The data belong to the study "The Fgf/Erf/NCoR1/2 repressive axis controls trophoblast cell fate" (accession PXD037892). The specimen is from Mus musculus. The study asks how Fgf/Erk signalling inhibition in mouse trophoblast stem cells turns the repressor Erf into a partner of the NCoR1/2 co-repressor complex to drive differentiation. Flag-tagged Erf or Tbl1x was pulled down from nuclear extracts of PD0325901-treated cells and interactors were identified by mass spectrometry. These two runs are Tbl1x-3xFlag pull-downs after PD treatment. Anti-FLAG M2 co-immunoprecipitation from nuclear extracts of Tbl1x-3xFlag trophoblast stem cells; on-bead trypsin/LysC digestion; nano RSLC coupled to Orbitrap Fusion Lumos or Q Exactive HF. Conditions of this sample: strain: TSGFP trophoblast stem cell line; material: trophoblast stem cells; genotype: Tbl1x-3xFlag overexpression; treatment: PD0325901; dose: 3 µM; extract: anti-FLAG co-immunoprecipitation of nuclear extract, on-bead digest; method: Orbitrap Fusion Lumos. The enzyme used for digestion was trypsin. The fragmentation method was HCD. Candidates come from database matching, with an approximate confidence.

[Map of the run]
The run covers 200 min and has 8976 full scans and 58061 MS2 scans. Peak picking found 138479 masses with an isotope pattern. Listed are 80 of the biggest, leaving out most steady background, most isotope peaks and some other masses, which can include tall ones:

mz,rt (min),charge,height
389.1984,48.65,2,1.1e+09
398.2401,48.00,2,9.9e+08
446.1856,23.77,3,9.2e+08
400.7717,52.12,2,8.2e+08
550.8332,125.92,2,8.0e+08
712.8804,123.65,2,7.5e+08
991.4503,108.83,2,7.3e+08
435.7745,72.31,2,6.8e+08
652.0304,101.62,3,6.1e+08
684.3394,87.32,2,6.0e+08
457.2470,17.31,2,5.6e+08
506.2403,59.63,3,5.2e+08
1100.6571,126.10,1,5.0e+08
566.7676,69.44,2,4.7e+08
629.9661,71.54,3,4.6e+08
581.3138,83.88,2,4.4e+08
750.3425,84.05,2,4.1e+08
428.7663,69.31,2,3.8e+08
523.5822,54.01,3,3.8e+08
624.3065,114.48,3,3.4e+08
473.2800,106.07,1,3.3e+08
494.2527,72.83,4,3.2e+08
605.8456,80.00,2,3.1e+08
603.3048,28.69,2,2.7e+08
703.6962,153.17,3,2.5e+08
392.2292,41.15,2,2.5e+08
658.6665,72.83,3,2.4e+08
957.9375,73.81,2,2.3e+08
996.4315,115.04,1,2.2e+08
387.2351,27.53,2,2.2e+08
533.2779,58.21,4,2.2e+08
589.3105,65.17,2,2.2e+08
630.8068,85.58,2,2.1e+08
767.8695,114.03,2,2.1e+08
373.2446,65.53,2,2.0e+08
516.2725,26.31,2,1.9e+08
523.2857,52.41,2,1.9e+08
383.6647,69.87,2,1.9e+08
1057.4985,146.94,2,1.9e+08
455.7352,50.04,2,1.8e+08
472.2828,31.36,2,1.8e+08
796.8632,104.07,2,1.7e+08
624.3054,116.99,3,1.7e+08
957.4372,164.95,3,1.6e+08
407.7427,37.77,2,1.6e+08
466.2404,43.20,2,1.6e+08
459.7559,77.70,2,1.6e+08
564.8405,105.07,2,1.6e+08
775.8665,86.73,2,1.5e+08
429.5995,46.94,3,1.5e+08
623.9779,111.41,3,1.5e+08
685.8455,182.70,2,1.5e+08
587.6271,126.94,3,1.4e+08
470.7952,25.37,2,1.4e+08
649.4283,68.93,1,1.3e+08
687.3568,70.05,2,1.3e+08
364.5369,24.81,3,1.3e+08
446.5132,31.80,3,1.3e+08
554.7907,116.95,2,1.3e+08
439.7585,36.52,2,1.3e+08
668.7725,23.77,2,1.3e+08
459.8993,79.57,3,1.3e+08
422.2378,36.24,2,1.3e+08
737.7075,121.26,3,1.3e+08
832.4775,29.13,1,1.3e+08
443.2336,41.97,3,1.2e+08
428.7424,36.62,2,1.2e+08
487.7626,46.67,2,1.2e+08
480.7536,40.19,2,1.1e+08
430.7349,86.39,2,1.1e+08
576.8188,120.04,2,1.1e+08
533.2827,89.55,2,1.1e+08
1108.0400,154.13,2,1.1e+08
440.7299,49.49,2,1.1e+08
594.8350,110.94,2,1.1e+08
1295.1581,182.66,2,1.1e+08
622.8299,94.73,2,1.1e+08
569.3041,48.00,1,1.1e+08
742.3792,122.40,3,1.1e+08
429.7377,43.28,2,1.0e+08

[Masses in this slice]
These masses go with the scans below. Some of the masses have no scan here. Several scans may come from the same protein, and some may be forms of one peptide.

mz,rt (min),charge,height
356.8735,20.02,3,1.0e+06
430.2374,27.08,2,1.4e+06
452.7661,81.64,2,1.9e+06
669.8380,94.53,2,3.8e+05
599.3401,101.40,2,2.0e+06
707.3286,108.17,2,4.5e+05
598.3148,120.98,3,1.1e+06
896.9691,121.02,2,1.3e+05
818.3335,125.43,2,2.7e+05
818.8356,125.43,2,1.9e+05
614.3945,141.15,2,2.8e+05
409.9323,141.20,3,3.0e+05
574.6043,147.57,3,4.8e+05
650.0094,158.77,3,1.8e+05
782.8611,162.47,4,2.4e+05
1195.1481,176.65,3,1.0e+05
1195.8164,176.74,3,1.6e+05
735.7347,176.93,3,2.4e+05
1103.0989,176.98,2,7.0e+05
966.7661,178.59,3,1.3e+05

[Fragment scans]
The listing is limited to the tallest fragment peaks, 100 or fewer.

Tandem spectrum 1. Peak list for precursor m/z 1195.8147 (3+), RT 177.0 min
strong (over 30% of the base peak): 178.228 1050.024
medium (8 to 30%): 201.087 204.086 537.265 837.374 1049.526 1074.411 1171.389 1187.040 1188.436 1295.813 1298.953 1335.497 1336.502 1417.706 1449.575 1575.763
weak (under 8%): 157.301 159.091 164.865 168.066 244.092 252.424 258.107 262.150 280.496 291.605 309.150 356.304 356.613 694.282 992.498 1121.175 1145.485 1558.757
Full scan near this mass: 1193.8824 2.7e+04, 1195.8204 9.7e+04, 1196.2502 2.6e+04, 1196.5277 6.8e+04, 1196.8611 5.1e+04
Fragment annotation: 537.265 (y4), 837.374 (y7 +GQD), 1188.436 (y10 +DC[+45.9877]S), 1335.497 (y11 +F), 201.087 (b2 +AE), 1336.502 (y11 isotope)
Likeliest peptide: AEAEDDDDLYIVDNNGEEQLFDC[+45.9877]SGQDFENK with an M+2 precursor
Conf.: uncertain
Other candidates: AEAEDDDDLYIVDNN[+0.9840]GEEQLFDC[+45.9877]SGQDFENK with an M+1 precursor (outside chance)
A deamidated peptide is hard to tell from a heavier isotope of the unmodified one.
From: Probable helicase senataxin (Setx, A2AKX3), if the peptide is right

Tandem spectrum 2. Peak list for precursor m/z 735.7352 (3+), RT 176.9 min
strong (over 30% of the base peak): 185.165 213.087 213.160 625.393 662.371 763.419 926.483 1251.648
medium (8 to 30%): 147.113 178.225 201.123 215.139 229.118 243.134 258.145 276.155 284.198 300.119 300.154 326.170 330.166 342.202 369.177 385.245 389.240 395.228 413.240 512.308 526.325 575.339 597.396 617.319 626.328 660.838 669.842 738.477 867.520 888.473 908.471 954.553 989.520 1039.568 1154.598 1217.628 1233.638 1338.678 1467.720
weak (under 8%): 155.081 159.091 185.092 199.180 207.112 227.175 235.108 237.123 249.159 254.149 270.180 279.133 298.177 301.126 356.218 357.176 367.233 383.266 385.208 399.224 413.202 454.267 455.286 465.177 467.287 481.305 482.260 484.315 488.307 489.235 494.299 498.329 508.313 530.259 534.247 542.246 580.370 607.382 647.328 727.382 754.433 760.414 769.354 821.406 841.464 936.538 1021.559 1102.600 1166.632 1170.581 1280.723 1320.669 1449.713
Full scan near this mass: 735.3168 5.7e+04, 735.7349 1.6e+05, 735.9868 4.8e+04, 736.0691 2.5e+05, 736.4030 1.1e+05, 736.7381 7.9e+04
Fragment annotation: 147.113 (y1 +K), 276.155 (y2 +E), 389.240 (y3 +L), 488.307 (y4 +V), 575.339 (y5 +S), 662.371 (y6 +S), 763.419 (y7 +T), 926.483 (y8 +Y), 1039.568 (y9 +I), 1154.598 (y10 +D), 1251.648 (y11 +P), 626.328 (y11 2+), 1338.678 (y12 +S), 669.842 (y12 2+), 1467.720 (y13 +E), 213.160 (b2 +VI), 342.202 (b3 +E), 455.286 (b4 +L), 512.308 (b5 +G), 625.393 (b6 +L), 738.477 (b7 +L), 867.520 (b8 +E), 954.553 (b9 +S), 1166.632 (b11 +PD), 258.145 (y2-H2O), 908.471 (y8-H2O), 1021.559 (y9-H2O), 1233.638 (y11-H2O), 617.319 (y11-H2O 2+), 1320.669 (y12-H2O), 660.838 (y12-H2O 2+), 1449.713 (y13-H2O), 494.299 (b5-H2O), 607.382 (b6-H2O), 936.538 (b9-H2O), 185.165 (a2), 484.315 (a5), 597.396 (a6), 185.092 (internal SP), 199.180 (internal LL-CO), 201.123 (internal DI-CO), 213.087 (internal PD), 215.139 (internal IE-CO), 227.175 (internal LL), 229.118 (internal DI), 243.134 (internal IE), 284.198 (internal LGL), 300.119 (internal SPD), 300.154 (internal ELG), 326.170 (internal PDI), 330.166 (internal LES), 356.218 (internal IEL), 413.202 (internal SPDI), 413.240 (internal IELG), 489.235 (internal PDIY)
Likeliest peptide: VIELGLLESPDIYTSSVLEK
Conf.: secure
From: Probable helicase senataxin (Setx, A2AKX3)

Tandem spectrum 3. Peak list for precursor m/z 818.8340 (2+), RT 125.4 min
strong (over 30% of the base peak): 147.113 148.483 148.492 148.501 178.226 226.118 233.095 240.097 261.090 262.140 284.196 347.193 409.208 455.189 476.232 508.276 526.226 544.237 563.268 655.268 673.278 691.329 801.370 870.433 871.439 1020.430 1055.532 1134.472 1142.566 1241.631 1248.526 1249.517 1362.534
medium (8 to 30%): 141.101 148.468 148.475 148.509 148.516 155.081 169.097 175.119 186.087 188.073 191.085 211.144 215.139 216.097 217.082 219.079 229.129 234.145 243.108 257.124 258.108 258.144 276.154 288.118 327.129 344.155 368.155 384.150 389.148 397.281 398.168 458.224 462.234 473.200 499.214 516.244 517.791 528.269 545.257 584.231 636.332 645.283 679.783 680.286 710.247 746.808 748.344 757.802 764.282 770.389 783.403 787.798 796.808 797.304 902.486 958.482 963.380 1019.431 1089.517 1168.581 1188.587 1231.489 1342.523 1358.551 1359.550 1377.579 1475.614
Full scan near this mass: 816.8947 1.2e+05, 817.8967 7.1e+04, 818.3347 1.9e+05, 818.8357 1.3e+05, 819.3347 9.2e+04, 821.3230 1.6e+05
Fragment annotation: 147.113 (y1 +K), 262.140 (y2 +D), 409.208 (y3 +F), 508.276 (y4 +V), 636.332 (y5 +Q), 783.403 (y6 +F), 870.433 (y7 +S), 1019.431 (y8 +C[+45.9877]), 261.090 (b2 +ME), 389.148 (b3 +Q), 1358.551 (y11-NH3), 679.783 (y11-NH3 2+), 233.095 (a2), 462.234 (internal SFQV), 680.286 (y11-NH3 2+ isotope), 871.439 (y7 isotope), 1020.430 (y8 isotope), 1359.550 (y11-NH3 isotope)
Likeliest peptide: MEQNNC[+45.9877]SFQVFDK with an M+1 precursor
Conf.: probable
Other candidates: MEQNN[+0.9840]C[+45.9877]SFQVFDK (outside chance)
A deamidated peptide is hard to tell from a heavier isotope of the unmodified one.
From: Probable helicase senataxin (Setx, A2AKX3)

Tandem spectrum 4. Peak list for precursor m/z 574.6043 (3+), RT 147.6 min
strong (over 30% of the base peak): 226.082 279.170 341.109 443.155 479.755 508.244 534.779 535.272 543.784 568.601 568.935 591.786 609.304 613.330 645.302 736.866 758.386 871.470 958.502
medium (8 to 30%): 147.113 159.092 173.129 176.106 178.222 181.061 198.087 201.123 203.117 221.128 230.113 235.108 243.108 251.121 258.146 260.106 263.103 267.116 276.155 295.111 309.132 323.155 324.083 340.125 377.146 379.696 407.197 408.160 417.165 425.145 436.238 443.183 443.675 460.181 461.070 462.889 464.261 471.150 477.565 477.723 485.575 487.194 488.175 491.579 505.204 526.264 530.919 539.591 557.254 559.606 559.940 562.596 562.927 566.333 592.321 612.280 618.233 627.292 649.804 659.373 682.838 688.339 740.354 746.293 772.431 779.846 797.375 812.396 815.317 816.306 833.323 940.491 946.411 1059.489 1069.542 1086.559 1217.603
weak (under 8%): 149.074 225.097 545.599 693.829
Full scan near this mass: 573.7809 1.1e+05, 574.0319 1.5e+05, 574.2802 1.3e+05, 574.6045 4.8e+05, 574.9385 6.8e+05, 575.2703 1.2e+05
Fragment annotation: 147.113 (y1 +K), 276.155 (y2 +E), 407.197 (y3 +M), 508.244 (y4 +T), 645.302 (y5 +H), 323.155 (y5 2+), 758.386 (y6 +L), 379.696 (y6 2+), 871.470 (y7 +I), 436.238 (y7 2+), 958.502 (y8 +S), 479.755 (y8 2+), 1086.559 (y9 +Q), 543.784 (y9 2+), 1217.603 (y10 +M), 609.304 (y10 2+), 682.838 (y11 2+ +F), 740.354 (y12 2+ +D), 797.375 (y13 2+ +N), 243.108 (b2 +QN), 505.204 (b4 +DF), 258.146 (y2-H2O), 627.292 (y5-H2O), 940.491 (y8-H2O), 1069.542 (y9-NH3), 534.779 (y9-H2O 2+), 535.272 (y9-NH3 2+), 225.097 (b2-H2O), 226.082 (b2-NH3), 340.125 (b3-H2O), 341.109 (b3-NH3), 487.194 (b4-H2O), 488.175 (b4-NH3), 618.233 (b5-H2O), 746.293 (b6-H2O), 833.323 (b7-H2O), 946.411 (b8-H2O), 1059.489 (b9-H2O), 568.601 (precursor-H2O 3+), 173.129 (internal SI-CO), 201.123 (internal SI), 235.108 (internal DF-CO), 260.106 (internal MQ), 263.103 (internal DF), 377.146 (internal NDF), 568.935 (precursor-H2O 3+ isotope)
Likeliest peptide: QNDFMQSILHTMEK
Conf.: secure
From: Probable helicase senataxin (Setx, A2AKX3)

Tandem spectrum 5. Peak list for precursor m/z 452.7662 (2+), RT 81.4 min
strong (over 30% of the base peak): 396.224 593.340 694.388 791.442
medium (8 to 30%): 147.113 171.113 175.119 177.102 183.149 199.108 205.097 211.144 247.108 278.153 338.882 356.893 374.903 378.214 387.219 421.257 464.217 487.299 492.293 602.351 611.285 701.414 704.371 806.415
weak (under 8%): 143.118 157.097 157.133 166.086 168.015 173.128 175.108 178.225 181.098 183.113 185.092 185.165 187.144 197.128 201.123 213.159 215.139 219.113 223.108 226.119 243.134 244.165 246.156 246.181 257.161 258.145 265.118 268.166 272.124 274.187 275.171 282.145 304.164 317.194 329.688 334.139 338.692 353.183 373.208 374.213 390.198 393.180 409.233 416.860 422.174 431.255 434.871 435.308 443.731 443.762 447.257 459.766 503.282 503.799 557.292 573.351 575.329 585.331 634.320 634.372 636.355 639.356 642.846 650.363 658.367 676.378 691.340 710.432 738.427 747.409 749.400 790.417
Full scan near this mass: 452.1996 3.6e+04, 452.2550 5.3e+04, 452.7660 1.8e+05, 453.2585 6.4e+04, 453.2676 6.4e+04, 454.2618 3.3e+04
Fragment annotation: 175.119 (y1 +R), 274.187 (y2 +V), 421.257 (y3 +F), 492.293 (y4 +A), 593.340 (y5 +T), 694.388 (y6 +T), 791.442 (y7 +P), 396.224 (y7 2+), 211.144 (b2 +LP), 257.161 (y2-NH3), 575.329 (y5-H2O), 676.378 (y6-H2O), 338.692 (y6-H2O 2+), 387.219 (y7-H2O 2+), 183.149 (a2), 443.762 (precursor-H2O 2+), 171.113 (internal PT-CO), 181.098 (internal PT-H2O), 199.108 (internal PT), 219.113 (internal AF)
Likeliest peptide: LPTTAFVR
Conf.: secure
From: Probable helicase senataxin (Setx, A2AKX3)

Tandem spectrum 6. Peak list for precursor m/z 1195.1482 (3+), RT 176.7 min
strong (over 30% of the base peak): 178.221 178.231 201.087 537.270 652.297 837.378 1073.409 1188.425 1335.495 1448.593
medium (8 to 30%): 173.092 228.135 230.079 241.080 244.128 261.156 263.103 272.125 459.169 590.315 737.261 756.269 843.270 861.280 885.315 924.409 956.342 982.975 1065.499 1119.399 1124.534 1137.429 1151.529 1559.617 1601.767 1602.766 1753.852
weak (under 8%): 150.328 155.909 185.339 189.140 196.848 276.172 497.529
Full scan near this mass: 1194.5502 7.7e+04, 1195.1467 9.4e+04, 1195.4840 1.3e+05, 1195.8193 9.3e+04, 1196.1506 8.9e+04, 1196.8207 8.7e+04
Fragment annotation: 261.156 (y2 +NK), 537.270 (y4 +FE), 652.297 (y5 +D), 837.378 (y7 +GQ), 924.409 (y8 +S), 1073.409 (y9 +C[+45.9877]), 1188.425 (y10 +D), 1335.495 (y11 +F), 1448.593 (y12 +L), 201.087 (b2 +AE), 272.125 (b3 +A), 861.280 (b8), 1137.429 (b10 +LY), 1559.617 (y13-NH3), 843.270 (b8-H2O), 956.342 (b9-H2O), 173.092 (a2), 244.128 (a3), 230.079 (internal DN), 263.103 (internal FD)
Likeliest peptide: AEAEDDDDLYIVDNNGEEQLFDC[+45.9877]SGQDFENK
Conf.: probable
From: Probable helicase senataxin (Setx, A2AKX3)

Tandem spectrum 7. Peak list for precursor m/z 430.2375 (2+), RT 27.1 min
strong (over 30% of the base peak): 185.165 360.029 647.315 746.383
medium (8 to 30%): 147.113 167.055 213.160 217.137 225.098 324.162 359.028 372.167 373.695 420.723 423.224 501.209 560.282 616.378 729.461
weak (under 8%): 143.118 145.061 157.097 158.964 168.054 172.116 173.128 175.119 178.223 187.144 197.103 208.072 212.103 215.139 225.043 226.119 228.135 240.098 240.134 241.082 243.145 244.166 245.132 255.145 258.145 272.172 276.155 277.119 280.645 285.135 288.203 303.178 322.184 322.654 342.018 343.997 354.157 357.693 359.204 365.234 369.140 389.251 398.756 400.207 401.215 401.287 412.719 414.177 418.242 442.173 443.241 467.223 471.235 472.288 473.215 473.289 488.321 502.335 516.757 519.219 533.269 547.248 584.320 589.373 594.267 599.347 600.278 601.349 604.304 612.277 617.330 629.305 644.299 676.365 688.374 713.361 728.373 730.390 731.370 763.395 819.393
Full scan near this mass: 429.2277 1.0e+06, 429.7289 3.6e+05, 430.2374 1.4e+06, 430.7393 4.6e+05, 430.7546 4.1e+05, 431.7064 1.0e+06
Fragment annotation: 147.113 (y1 +K), 276.155 (y2 +E), 423.224 (y3 +F), 560.282 (y4 +H), 280.645 (y4 2+), 647.315 (y5 +S), 324.162 (y5 2+), 746.383 (y6 +V), 373.695 (y6 2+), 213.160 (b2 +LV), 584.320 (b5 +SHF), 713.361 (b6 +E), 258.145 (y2-H2O), 629.305 (y5-H2O), 728.373 (y6-H2O), 185.165 (a2), 197.103 (internal SH-CO), 225.098 (internal SH), 277.119 (internal FE), 285.135 (internal HF), 354.157 (internal SHF-H2O), 372.167 (internal SHF), 414.177 (internal HFE), 471.235 (internal VSHF), 501.209 (internal SHFE)
Likeliest peptide: LVSHFEK
Conf.: secure
From: Probable helicase senataxin (Setx, A2AKX3)

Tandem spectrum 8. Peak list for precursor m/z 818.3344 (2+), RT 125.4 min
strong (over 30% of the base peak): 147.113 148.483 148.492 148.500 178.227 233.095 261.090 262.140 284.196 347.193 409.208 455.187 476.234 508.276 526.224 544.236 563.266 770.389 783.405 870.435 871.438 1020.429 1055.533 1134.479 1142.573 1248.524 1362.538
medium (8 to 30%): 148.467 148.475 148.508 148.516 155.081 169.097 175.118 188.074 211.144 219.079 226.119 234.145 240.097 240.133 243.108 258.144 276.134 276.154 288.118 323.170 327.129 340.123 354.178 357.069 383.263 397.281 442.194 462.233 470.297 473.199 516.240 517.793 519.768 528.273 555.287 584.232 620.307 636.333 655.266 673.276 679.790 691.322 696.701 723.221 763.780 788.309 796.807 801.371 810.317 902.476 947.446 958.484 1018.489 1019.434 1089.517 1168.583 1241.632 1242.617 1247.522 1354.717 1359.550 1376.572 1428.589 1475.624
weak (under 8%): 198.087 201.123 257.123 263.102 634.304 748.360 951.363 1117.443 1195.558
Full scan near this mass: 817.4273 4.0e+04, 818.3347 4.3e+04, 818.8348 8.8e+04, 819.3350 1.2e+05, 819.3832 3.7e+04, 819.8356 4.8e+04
Fragment annotation: 147.113 (y1 +K), 262.140 (y2 +D), 409.208 (y3 +F), 508.276 (y4 +V), 636.333 (y5 +Q), 783.405 (y6 +F), 870.435 (y7 +S), 1019.434 (y8 +C[+45.9877]), 1247.522 (y10 +NN), 261.090 (b2 +ME), 233.095 (a2), 462.233 (internal SFQV)
Likeliest peptide: MEQNNC[+45.9877]SFQVFDK
Conf.: secure
From: Probable helicase senataxin (Setx, A2AKX3)

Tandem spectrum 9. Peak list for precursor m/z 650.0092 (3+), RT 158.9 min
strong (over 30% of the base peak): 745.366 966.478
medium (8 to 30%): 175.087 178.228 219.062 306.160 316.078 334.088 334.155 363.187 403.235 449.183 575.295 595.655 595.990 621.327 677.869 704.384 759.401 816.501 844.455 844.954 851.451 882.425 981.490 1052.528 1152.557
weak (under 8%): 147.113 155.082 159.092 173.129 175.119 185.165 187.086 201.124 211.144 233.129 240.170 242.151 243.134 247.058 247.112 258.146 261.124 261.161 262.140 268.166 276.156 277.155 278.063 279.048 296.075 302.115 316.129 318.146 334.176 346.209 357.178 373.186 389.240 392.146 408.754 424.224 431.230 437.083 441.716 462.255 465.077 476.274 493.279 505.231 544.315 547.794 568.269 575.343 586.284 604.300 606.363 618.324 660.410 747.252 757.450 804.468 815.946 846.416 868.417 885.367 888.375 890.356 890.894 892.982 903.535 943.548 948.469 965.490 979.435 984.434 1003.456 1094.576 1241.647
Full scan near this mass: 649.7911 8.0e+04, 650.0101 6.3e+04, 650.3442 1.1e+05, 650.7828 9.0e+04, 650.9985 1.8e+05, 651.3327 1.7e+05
Fragment annotation: 175.119 (y1 +R), 745.366 (y6), 373.186 (y6 2+), 882.425 (y7 +H), 441.716 (y7 2+), 981.490 (y8 +V), 1094.576 (y9 +L), 547.794 (y9 2+), 1241.647 (y10 +F), 621.327 (y10 2+), 677.869 (y11 2+ +L), 759.401 (y12 2+ +Y), 815.946 (y13 2+ +I), 844.455 (y14 2+ +G), 892.982 (y15 2+ +P), 595.655 (y15 3+), 261.124 (b2 +YP), 318.146 (b3 +G), 431.230 (b4 +I), 233.129 (a2), 403.235 (a4), 268.166 (internal PGI), 334.176 (internal GIY), 424.224 (internal YLF), 544.315 (internal PGIYL), 595.990 (y15 3+ isotope), 844.954 (y14 2+ isotope)
Likeliest peptide: YPGIYLFLVHPNEMVR
Conf.: secure
From: Probable helicase senataxin (Setx, A2AKX3)
Further peaks fit a co-eluting peptide: FWDFELVTDK (2+, m/z 650.32): 147.113 (y1), 262.140 (y2), 334.155 (b2), 363.187 (y3), 449.183 (b3), 462.255 (y4), 575.343 (y5), 704.384 (y6), 851.451 (y7), 966.478 (y8), 1152.557 (y9)

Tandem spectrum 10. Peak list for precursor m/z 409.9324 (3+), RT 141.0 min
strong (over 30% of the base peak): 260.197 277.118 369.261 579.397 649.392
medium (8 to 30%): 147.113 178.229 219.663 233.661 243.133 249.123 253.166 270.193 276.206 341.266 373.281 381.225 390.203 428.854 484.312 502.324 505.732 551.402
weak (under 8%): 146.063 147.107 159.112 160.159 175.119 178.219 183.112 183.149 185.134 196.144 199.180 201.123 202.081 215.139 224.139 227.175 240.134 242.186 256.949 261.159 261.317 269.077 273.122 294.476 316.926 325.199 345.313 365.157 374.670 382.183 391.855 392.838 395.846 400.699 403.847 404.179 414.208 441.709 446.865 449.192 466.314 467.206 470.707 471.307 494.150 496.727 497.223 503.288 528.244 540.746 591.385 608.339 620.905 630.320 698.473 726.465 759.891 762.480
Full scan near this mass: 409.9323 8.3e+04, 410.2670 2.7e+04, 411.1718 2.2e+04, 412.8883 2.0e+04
Fragment annotation: 147.113 (y1 +K), 260.197 (y2 +L), 373.281 (y3 +I), 502.324 (y4 +E), 649.392 (y5 +F), 325.199 (y5 2+), 762.480 (y6 +L), 270.193 (b2 +LR), 369.261 (b3 +V), 185.134 (b3 2+), 466.314 (b4 +P), 233.661 (b4 2+), 579.397 (b5 +L), 726.465 (b6 +F), 242.186 (y2-H2O), 484.312 (y4-H2O), 253.166 (b2-NH3), 341.266 (a3), 551.402 (a5), 698.473 (a6), 199.180 (internal IL-CO), 215.139 (internal EI-CO), 227.175 (internal IL), 243.133 (internal EI), 249.123 (internal FE-CO), 261.159 (internal LF), 277.118 (internal FE), 390.203 (internal LFE), 503.288 (internal LFEI)
Likeliest peptide: LRVPLFEILK
Conf.: secure
From: Probable helicase senataxin (Setx, A2AKX3)

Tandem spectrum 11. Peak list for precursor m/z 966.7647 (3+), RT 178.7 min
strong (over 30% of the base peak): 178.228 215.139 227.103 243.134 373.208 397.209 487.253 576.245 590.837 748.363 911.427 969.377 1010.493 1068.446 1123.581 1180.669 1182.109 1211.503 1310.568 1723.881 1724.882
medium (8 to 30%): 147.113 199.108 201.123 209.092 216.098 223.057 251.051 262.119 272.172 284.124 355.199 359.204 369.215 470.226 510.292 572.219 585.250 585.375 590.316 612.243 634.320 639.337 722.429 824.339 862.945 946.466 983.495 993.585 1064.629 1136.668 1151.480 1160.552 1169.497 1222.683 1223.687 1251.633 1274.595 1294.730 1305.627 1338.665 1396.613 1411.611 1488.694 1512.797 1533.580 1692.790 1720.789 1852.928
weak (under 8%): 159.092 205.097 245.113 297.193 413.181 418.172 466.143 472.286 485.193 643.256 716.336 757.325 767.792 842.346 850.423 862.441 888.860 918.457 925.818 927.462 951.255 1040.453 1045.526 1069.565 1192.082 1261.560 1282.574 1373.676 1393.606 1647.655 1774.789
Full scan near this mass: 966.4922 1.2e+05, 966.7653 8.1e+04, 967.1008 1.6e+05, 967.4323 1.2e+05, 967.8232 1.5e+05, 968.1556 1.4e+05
Fragment annotation: 147.113 (y1 +K), 373.208 (y3 +PE), 487.253 (y4 +N), 634.320 (y5 +F), 748.363 (y6 +N), 911.427 (y7 +Y), 1010.493 (y8 +V), 1123.581 (y9 +I), 1251.633 (y10 +Q), 1338.665 (y11 +S), 243.134 (b2 +LE), 1211.503 (b10), 1310.568 (b11 +V), 1411.611 (b12 +T), 1647.655 (b14 +C[+45.9877]S), 824.339 (b14 2+), 355.199 (y3-H2O), 470.226 (y4-NH3), 1393.606 (b12-H2O), 215.139 (a2), 1282.574 (a11), 466.143 (internal TC[+45.9877]SQ), 612.243 (internal PHFDD)
Likeliest peptide: LEPEPHFDDMVTC[+45.9877]SQIVYNFNPEK
Conf.: secure
From: Probable helicase senataxin (Setx, A2AKX3)

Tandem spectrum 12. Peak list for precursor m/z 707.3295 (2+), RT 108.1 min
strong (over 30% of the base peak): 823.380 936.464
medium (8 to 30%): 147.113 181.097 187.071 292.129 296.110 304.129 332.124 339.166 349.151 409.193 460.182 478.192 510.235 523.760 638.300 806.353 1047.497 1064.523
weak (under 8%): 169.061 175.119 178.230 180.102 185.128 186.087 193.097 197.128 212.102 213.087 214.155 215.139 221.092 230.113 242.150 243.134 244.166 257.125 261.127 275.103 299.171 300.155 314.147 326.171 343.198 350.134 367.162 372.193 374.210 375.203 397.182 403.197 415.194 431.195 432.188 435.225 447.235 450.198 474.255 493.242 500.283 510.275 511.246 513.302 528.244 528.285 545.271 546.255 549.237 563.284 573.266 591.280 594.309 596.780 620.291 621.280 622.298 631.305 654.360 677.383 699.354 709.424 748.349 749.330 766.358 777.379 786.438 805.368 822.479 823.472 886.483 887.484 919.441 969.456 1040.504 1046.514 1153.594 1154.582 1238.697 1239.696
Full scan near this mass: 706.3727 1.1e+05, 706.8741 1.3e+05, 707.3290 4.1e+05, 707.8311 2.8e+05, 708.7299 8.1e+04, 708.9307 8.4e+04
Fragment annotation: 147.113 (y1 +K), 296.110 (y2 +C[+45.9877]), 409.193 (y3 +L), 638.300 (y5 +QT), 766.358 (y6 +Q), 823.380 (y7 +G), 936.464 (y8 +L), 1064.523 (y9 +Q), 187.071 (b2 +EG), 350.134 (b3 +Y), 478.192 (b4 +Q), 591.280 (b5 +L), 620.291 (y5-H2O), 748.349 (y6-H2O), 749.330 (y6-NH3), 805.368 (y7-H2O), 806.353 (y7-NH3), 919.441 (y8-NH3), 1046.514 (y9-H2O), 1047.497 (y9-NH3), 523.760 (y9-H2O 2+), 169.061 (b2-H2O), 332.124 (b3-H2O), 460.182 (b4-H2O), 573.266 (b5-H2O), 450.198 (a4), 563.284 (a5), 186.087 (internal GQ), 193.097 (internal GY-CO), 197.128 (internal TL-H2O), 212.102 (internal QT-H2O), 214.155 (internal QL-CO), 215.139 (internal TL), 221.092 (internal GY), 230.113 (internal QT), 242.150 (internal QL), 257.125 (internal QQ), 292.129 (internal YQ), 299.171 (internal QLG), 314.147 (internal GQQ), 343.198 (internal QTL), 349.151 (internal GYQ), 415.194 (internal GQQT)
Likeliest peptide: EGYQLGQQTLC[+45.9877]K
Conf.: secure
From: Probable helicase senataxin (Setx, A2AKX3)

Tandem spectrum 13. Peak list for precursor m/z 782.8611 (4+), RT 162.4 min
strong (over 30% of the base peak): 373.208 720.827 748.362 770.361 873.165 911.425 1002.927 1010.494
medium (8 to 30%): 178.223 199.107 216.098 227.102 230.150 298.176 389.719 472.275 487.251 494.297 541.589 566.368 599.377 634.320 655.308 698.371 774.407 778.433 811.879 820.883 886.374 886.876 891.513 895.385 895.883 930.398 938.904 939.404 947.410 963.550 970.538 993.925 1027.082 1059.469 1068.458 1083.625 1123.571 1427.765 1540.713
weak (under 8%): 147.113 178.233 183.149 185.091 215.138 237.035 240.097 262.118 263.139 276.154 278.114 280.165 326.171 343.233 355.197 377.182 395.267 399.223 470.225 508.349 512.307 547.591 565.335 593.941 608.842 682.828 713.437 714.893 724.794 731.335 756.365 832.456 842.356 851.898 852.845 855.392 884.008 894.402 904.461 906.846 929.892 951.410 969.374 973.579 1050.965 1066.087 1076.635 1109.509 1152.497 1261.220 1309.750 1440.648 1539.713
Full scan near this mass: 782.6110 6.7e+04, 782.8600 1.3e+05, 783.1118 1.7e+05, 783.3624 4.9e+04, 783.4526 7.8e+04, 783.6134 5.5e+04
Fragment annotation: 147.113 (y1 +K), 276.154 (y2 +E), 373.208 (y3 +P), 487.251 (y4 +N), 634.320 (y5 +F), 748.362 (y6 +N), 911.425 (y7 +Y), 1010.494 (y8 +V), 1123.571 (y9 +I), 230.150 (b2 +TK), 343.233 (b3 +L), 472.275 (b4 +E), 698.371 (b6 +PE), 655.308 (b11 2+), 1440.648 (b12 +M), 720.827 (b12 2+), 1539.713 (b13 +V), 770.361 (b13 2+), 820.883 (b14 2+ +T), 547.591 (b14 3+), 895.385 (b15 2+ +C[+45.9877]), 938.904 (b16 2+ +S), 1002.927 (b17 2+ +Q), 1059.469 (b18 2+ +I), 355.197 (y3-H2O), 470.225 (y4-NH3), 731.335 (y6-NH3), 894.402 (y7-NH3), 811.879 (b14-H2O 2+), 886.374 (b15-H2O 2+), 886.876 (b15-NH3 2+), 929.892 (b16-H2O 2+), 993.925 (b17-H2O 2+), 1050.965 (b18-NH3 2+), 199.107 (internal EP-CO), 216.098 (internal SQ), 227.102 (internal EP), 237.035 (internal C[+45.9877]S), 262.118 (internal NF), 263.139 (internal VY), 278.114 (internal YN), 377.182 (internal VYN), 895.883 (b15 2+ isotope), 930.398 (b16-H2O 2+ isotope), 939.404 (b16 2+ isotope), 1540.713 (b13 isotope)
Likeliest peptide: TKLEPEPHFDDMVTC[+45.9877]SQIVYNFNPEK with an M+1 precursor
Conf.: secure
From: Probable helicase senataxin (Setx, A2AKX3)

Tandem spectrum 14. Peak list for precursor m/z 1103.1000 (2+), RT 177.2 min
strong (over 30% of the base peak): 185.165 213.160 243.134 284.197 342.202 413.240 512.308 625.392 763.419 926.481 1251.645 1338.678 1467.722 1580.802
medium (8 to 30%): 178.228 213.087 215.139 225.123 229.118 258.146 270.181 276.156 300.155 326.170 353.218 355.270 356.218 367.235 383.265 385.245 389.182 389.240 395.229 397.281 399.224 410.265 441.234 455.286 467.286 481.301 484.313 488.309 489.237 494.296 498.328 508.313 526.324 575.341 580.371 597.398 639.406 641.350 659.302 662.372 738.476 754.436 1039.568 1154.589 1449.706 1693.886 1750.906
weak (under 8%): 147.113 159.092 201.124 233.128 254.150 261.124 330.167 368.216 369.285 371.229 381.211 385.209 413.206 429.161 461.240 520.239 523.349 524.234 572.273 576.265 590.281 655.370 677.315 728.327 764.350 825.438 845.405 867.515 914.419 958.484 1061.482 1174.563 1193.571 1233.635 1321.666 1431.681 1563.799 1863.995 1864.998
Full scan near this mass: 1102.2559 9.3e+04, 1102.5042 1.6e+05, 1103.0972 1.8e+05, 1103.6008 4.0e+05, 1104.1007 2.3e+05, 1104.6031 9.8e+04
The same neutral mass as scan 2, in a different charge state and at about the same time. The peaks in common include scan 2's y6, y7, y8, y9, y10, y11, y12 and y13.
Fragment annotation: 147.113 (y1 +K), 276.156 (y2 +E), 389.240 (y3 +L), 488.309 (y4 +V), 575.341 (y5 +S), 662.372 (y6 +S), 763.419 (y7 +T), 926.481 (y8 +Y), 1039.568 (y9 +I), 1154.589 (y10 +D), 1251.645 (y11 +P), 1338.678 (y12 +S), 1467.722 (y13 +E), 1580.802 (y14 +L), 1693.886 (y15 +L), 1750.906 (y16 +G), 1863.995 (y17 +L), 213.160 (b2 +VI), 342.202 (b3 +E), 455.286 (b4 +L), 512.308 (b5 +G), 625.392 (b6 +L), 738.476 (b7 +L), 867.515 (b8 +E), 258.146 (y2-H2O), 371.229 (y3-H2O), 1233.635 (y11-H2O), 1449.706 (y13-H2O), 494.296 (b5-H2O), 185.165 (a2), 484.313 (a5), 597.398 (a6), 201.124 (internal DI-CO), 213.087 (internal PD), 215.139 (internal IE-CO), 225.123 (internal IE-H2O), 229.118 (internal DI), 243.134 (internal IE), 284.197 (internal LGL), 300.155 (internal ELG), 326.170 (internal PDI), 330.167 (internal LES), 356.218 (internal IEL), 397.281 (internal LGLL), 413.206 (internal SPDI), 413.240 (internal IELG), 429.161 (internal ESPD), 489.237 (internal PDIY), 590.281 (internal PDIYT), 677.315 (internal PDIYTS), 1864.998 (y17 isotope)
Likeliest peptide: VIELGLLESPDIYTSSVLEK
Conf.: secure
From: Probable helicase senataxin (Setx, A2AKX3)

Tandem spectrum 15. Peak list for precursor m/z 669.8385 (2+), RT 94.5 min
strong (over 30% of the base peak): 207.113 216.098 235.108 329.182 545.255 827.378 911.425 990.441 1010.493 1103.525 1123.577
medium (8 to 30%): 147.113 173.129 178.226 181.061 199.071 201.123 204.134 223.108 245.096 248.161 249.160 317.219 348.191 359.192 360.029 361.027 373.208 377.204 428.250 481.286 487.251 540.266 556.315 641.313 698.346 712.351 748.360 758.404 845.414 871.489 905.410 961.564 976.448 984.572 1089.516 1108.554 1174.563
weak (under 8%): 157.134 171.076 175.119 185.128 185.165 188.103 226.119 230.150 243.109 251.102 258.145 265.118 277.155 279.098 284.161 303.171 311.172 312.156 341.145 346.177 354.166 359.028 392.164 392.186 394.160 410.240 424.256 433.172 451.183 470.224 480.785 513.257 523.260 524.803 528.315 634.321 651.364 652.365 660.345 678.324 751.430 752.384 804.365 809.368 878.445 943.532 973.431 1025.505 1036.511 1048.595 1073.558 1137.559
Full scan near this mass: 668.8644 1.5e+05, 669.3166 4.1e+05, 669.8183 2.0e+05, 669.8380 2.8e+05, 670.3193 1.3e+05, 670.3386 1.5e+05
Relative to scan 11, this peptide measures about 1559.61 Da lighter. Recurring here: that scan's y1, y3, y4, y5, y6, y7, y8 and y9.
Fragment annotation: 147.113 (y1 +K), 373.208 (y3 +PE), 487.251 (y4 +N), 634.321 (y5 +F), 748.360 (y6 +N), 911.425 (y7 +Y), 1010.493 (y8 +V), 1123.577 (y9 +I), 216.098 (b2 +SQ), 329.182 (b3 +I), 428.250 (b4 +V), 258.145 (y2-H2O), 470.224 (y4-NH3), 199.071 (b2-NH3), 311.172 (b3-H2O), 312.156 (b3-NH3), 410.240 (b4-H2O), 1174.563 (b10-H2O), 188.103 (a2), 341.145 (internal NPE)
Likeliest peptide: SQIVYNFNPEK
Conf.: secure
From: Probable helicase senataxin (Setx, A2AKX3)

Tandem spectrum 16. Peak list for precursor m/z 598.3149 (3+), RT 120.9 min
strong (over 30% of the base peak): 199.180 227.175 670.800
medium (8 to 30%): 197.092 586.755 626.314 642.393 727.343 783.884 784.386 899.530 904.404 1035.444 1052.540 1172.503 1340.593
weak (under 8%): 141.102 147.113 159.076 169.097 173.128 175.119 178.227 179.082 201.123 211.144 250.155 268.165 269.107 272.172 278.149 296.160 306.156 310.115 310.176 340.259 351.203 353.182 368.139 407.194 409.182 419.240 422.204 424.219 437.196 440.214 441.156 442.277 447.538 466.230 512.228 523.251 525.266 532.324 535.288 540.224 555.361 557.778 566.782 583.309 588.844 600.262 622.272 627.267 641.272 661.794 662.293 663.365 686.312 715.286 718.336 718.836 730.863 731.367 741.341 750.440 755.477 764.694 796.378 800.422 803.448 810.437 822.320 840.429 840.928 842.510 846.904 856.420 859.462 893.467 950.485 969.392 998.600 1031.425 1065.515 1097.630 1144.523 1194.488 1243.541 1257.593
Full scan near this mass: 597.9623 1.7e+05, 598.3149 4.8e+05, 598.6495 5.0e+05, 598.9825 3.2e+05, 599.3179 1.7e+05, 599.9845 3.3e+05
Fragment annotation: 147.113 (y1 +K), 310.176 (y2 +Y), 424.219 (y3 +N), 525.266 (y4 +T), 626.314 (y5 +T), 741.341 (y6 +D), 904.404 (y7 +Y), 1035.444 (y8 +M), 1172.503 (y9 +H), 586.755 (y9 2+), 1243.541 (y10 +A), 622.272 (y10 2+), 1340.593 (y11 +P), 670.800 (y11 2+), 727.343 (y12 2+ +L), 783.884 (y13 2+ +L), 840.429 (y14 2+ +I), 227.175 (b2 +LI), 340.259 (b3 +L), 407.194 (y3-NH3), 661.794 (y11-H2O 2+), 662.293 (y11-NH3 2+), 718.336 (y12-H2O 2+), 718.836 (y12-NH3 2+), 199.180 (a2), 141.102 (internal PA-CO), 169.097 (internal PA), 211.144 (internal LP), 269.107 (internal HM), 306.156 (internal PAH), 419.240 (internal LPAH), 437.196 (internal PAHM), 600.262 (internal PAHMY), 715.286 (internal PAHMYD), 784.386 (y13 2+ isotope), 840.928 (y14 2+ isotope)
Likeliest peptide: LILLPAHMYDTTNYK
Conf.: secure
From: Probable helicase senataxin (Setx, A2AKX3)

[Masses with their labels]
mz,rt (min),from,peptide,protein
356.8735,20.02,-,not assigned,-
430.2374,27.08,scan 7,LVSHFEK,Setx
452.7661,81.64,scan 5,LPTTAFVR,Setx
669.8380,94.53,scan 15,SQIVYNFNPEK,Setx
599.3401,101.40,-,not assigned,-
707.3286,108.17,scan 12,EGYQLGQQTLC[+45.9877]K,Setx
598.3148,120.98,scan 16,LILLPAHMYDTTNYK,Setx
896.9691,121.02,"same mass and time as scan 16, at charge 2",LILLPAHMYDTTNYK,Setx
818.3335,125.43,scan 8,MEQNNC[+45.9877]SFQVFDK,Setx
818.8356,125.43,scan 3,MEQNNC[+45.9877]SFQVFDK with an M+1 precursor,Setx
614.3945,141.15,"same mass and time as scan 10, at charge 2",LRVPLFEILK,Setx
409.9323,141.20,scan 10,LRVPLFEILK,Setx
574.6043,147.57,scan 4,QNDFMQSILHTMEK,Setx
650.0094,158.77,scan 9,YPGIYLFLVHPNEMVR,Setx
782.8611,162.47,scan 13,TKLEPEPHFDDMVTC[+45.9877]SQIVYNFNPEK with an M+1 precursor,Setx
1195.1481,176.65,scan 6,AEAEDDDDLYIVDNNGEEQLFDC[+45.9877]SGQDFENK,Setx
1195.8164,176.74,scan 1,AEAEDDDDLYIVDNNGEEQLFDC[+45.9877]SGQDFENK with an M+2 precursor (uncertain),"Setx, if the peptide is right"
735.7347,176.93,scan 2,VIELGLLESPDIYTSSVLEK,Setx
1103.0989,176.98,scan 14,VIELGLLESPDIYTSSVLEK,Setx
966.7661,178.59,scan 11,LEPEPHFDDMVTC[+45.9877]SQIVYNFNPEK,Setx

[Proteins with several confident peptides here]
- Scans 2, 3, 4, 5, 6, 7, 8, 9, 10, 11, 12, 13, 14, 15 and 16: 13 peptides of Probable helicase senataxin (Setx, A2AKX3). These scans cover residues 69-75, 79-119, 140-168, 199-218, 221-235, 263-276, 338-363, 495-502 and 545-556 of its 2646 residues. Scan 1 may belong here too.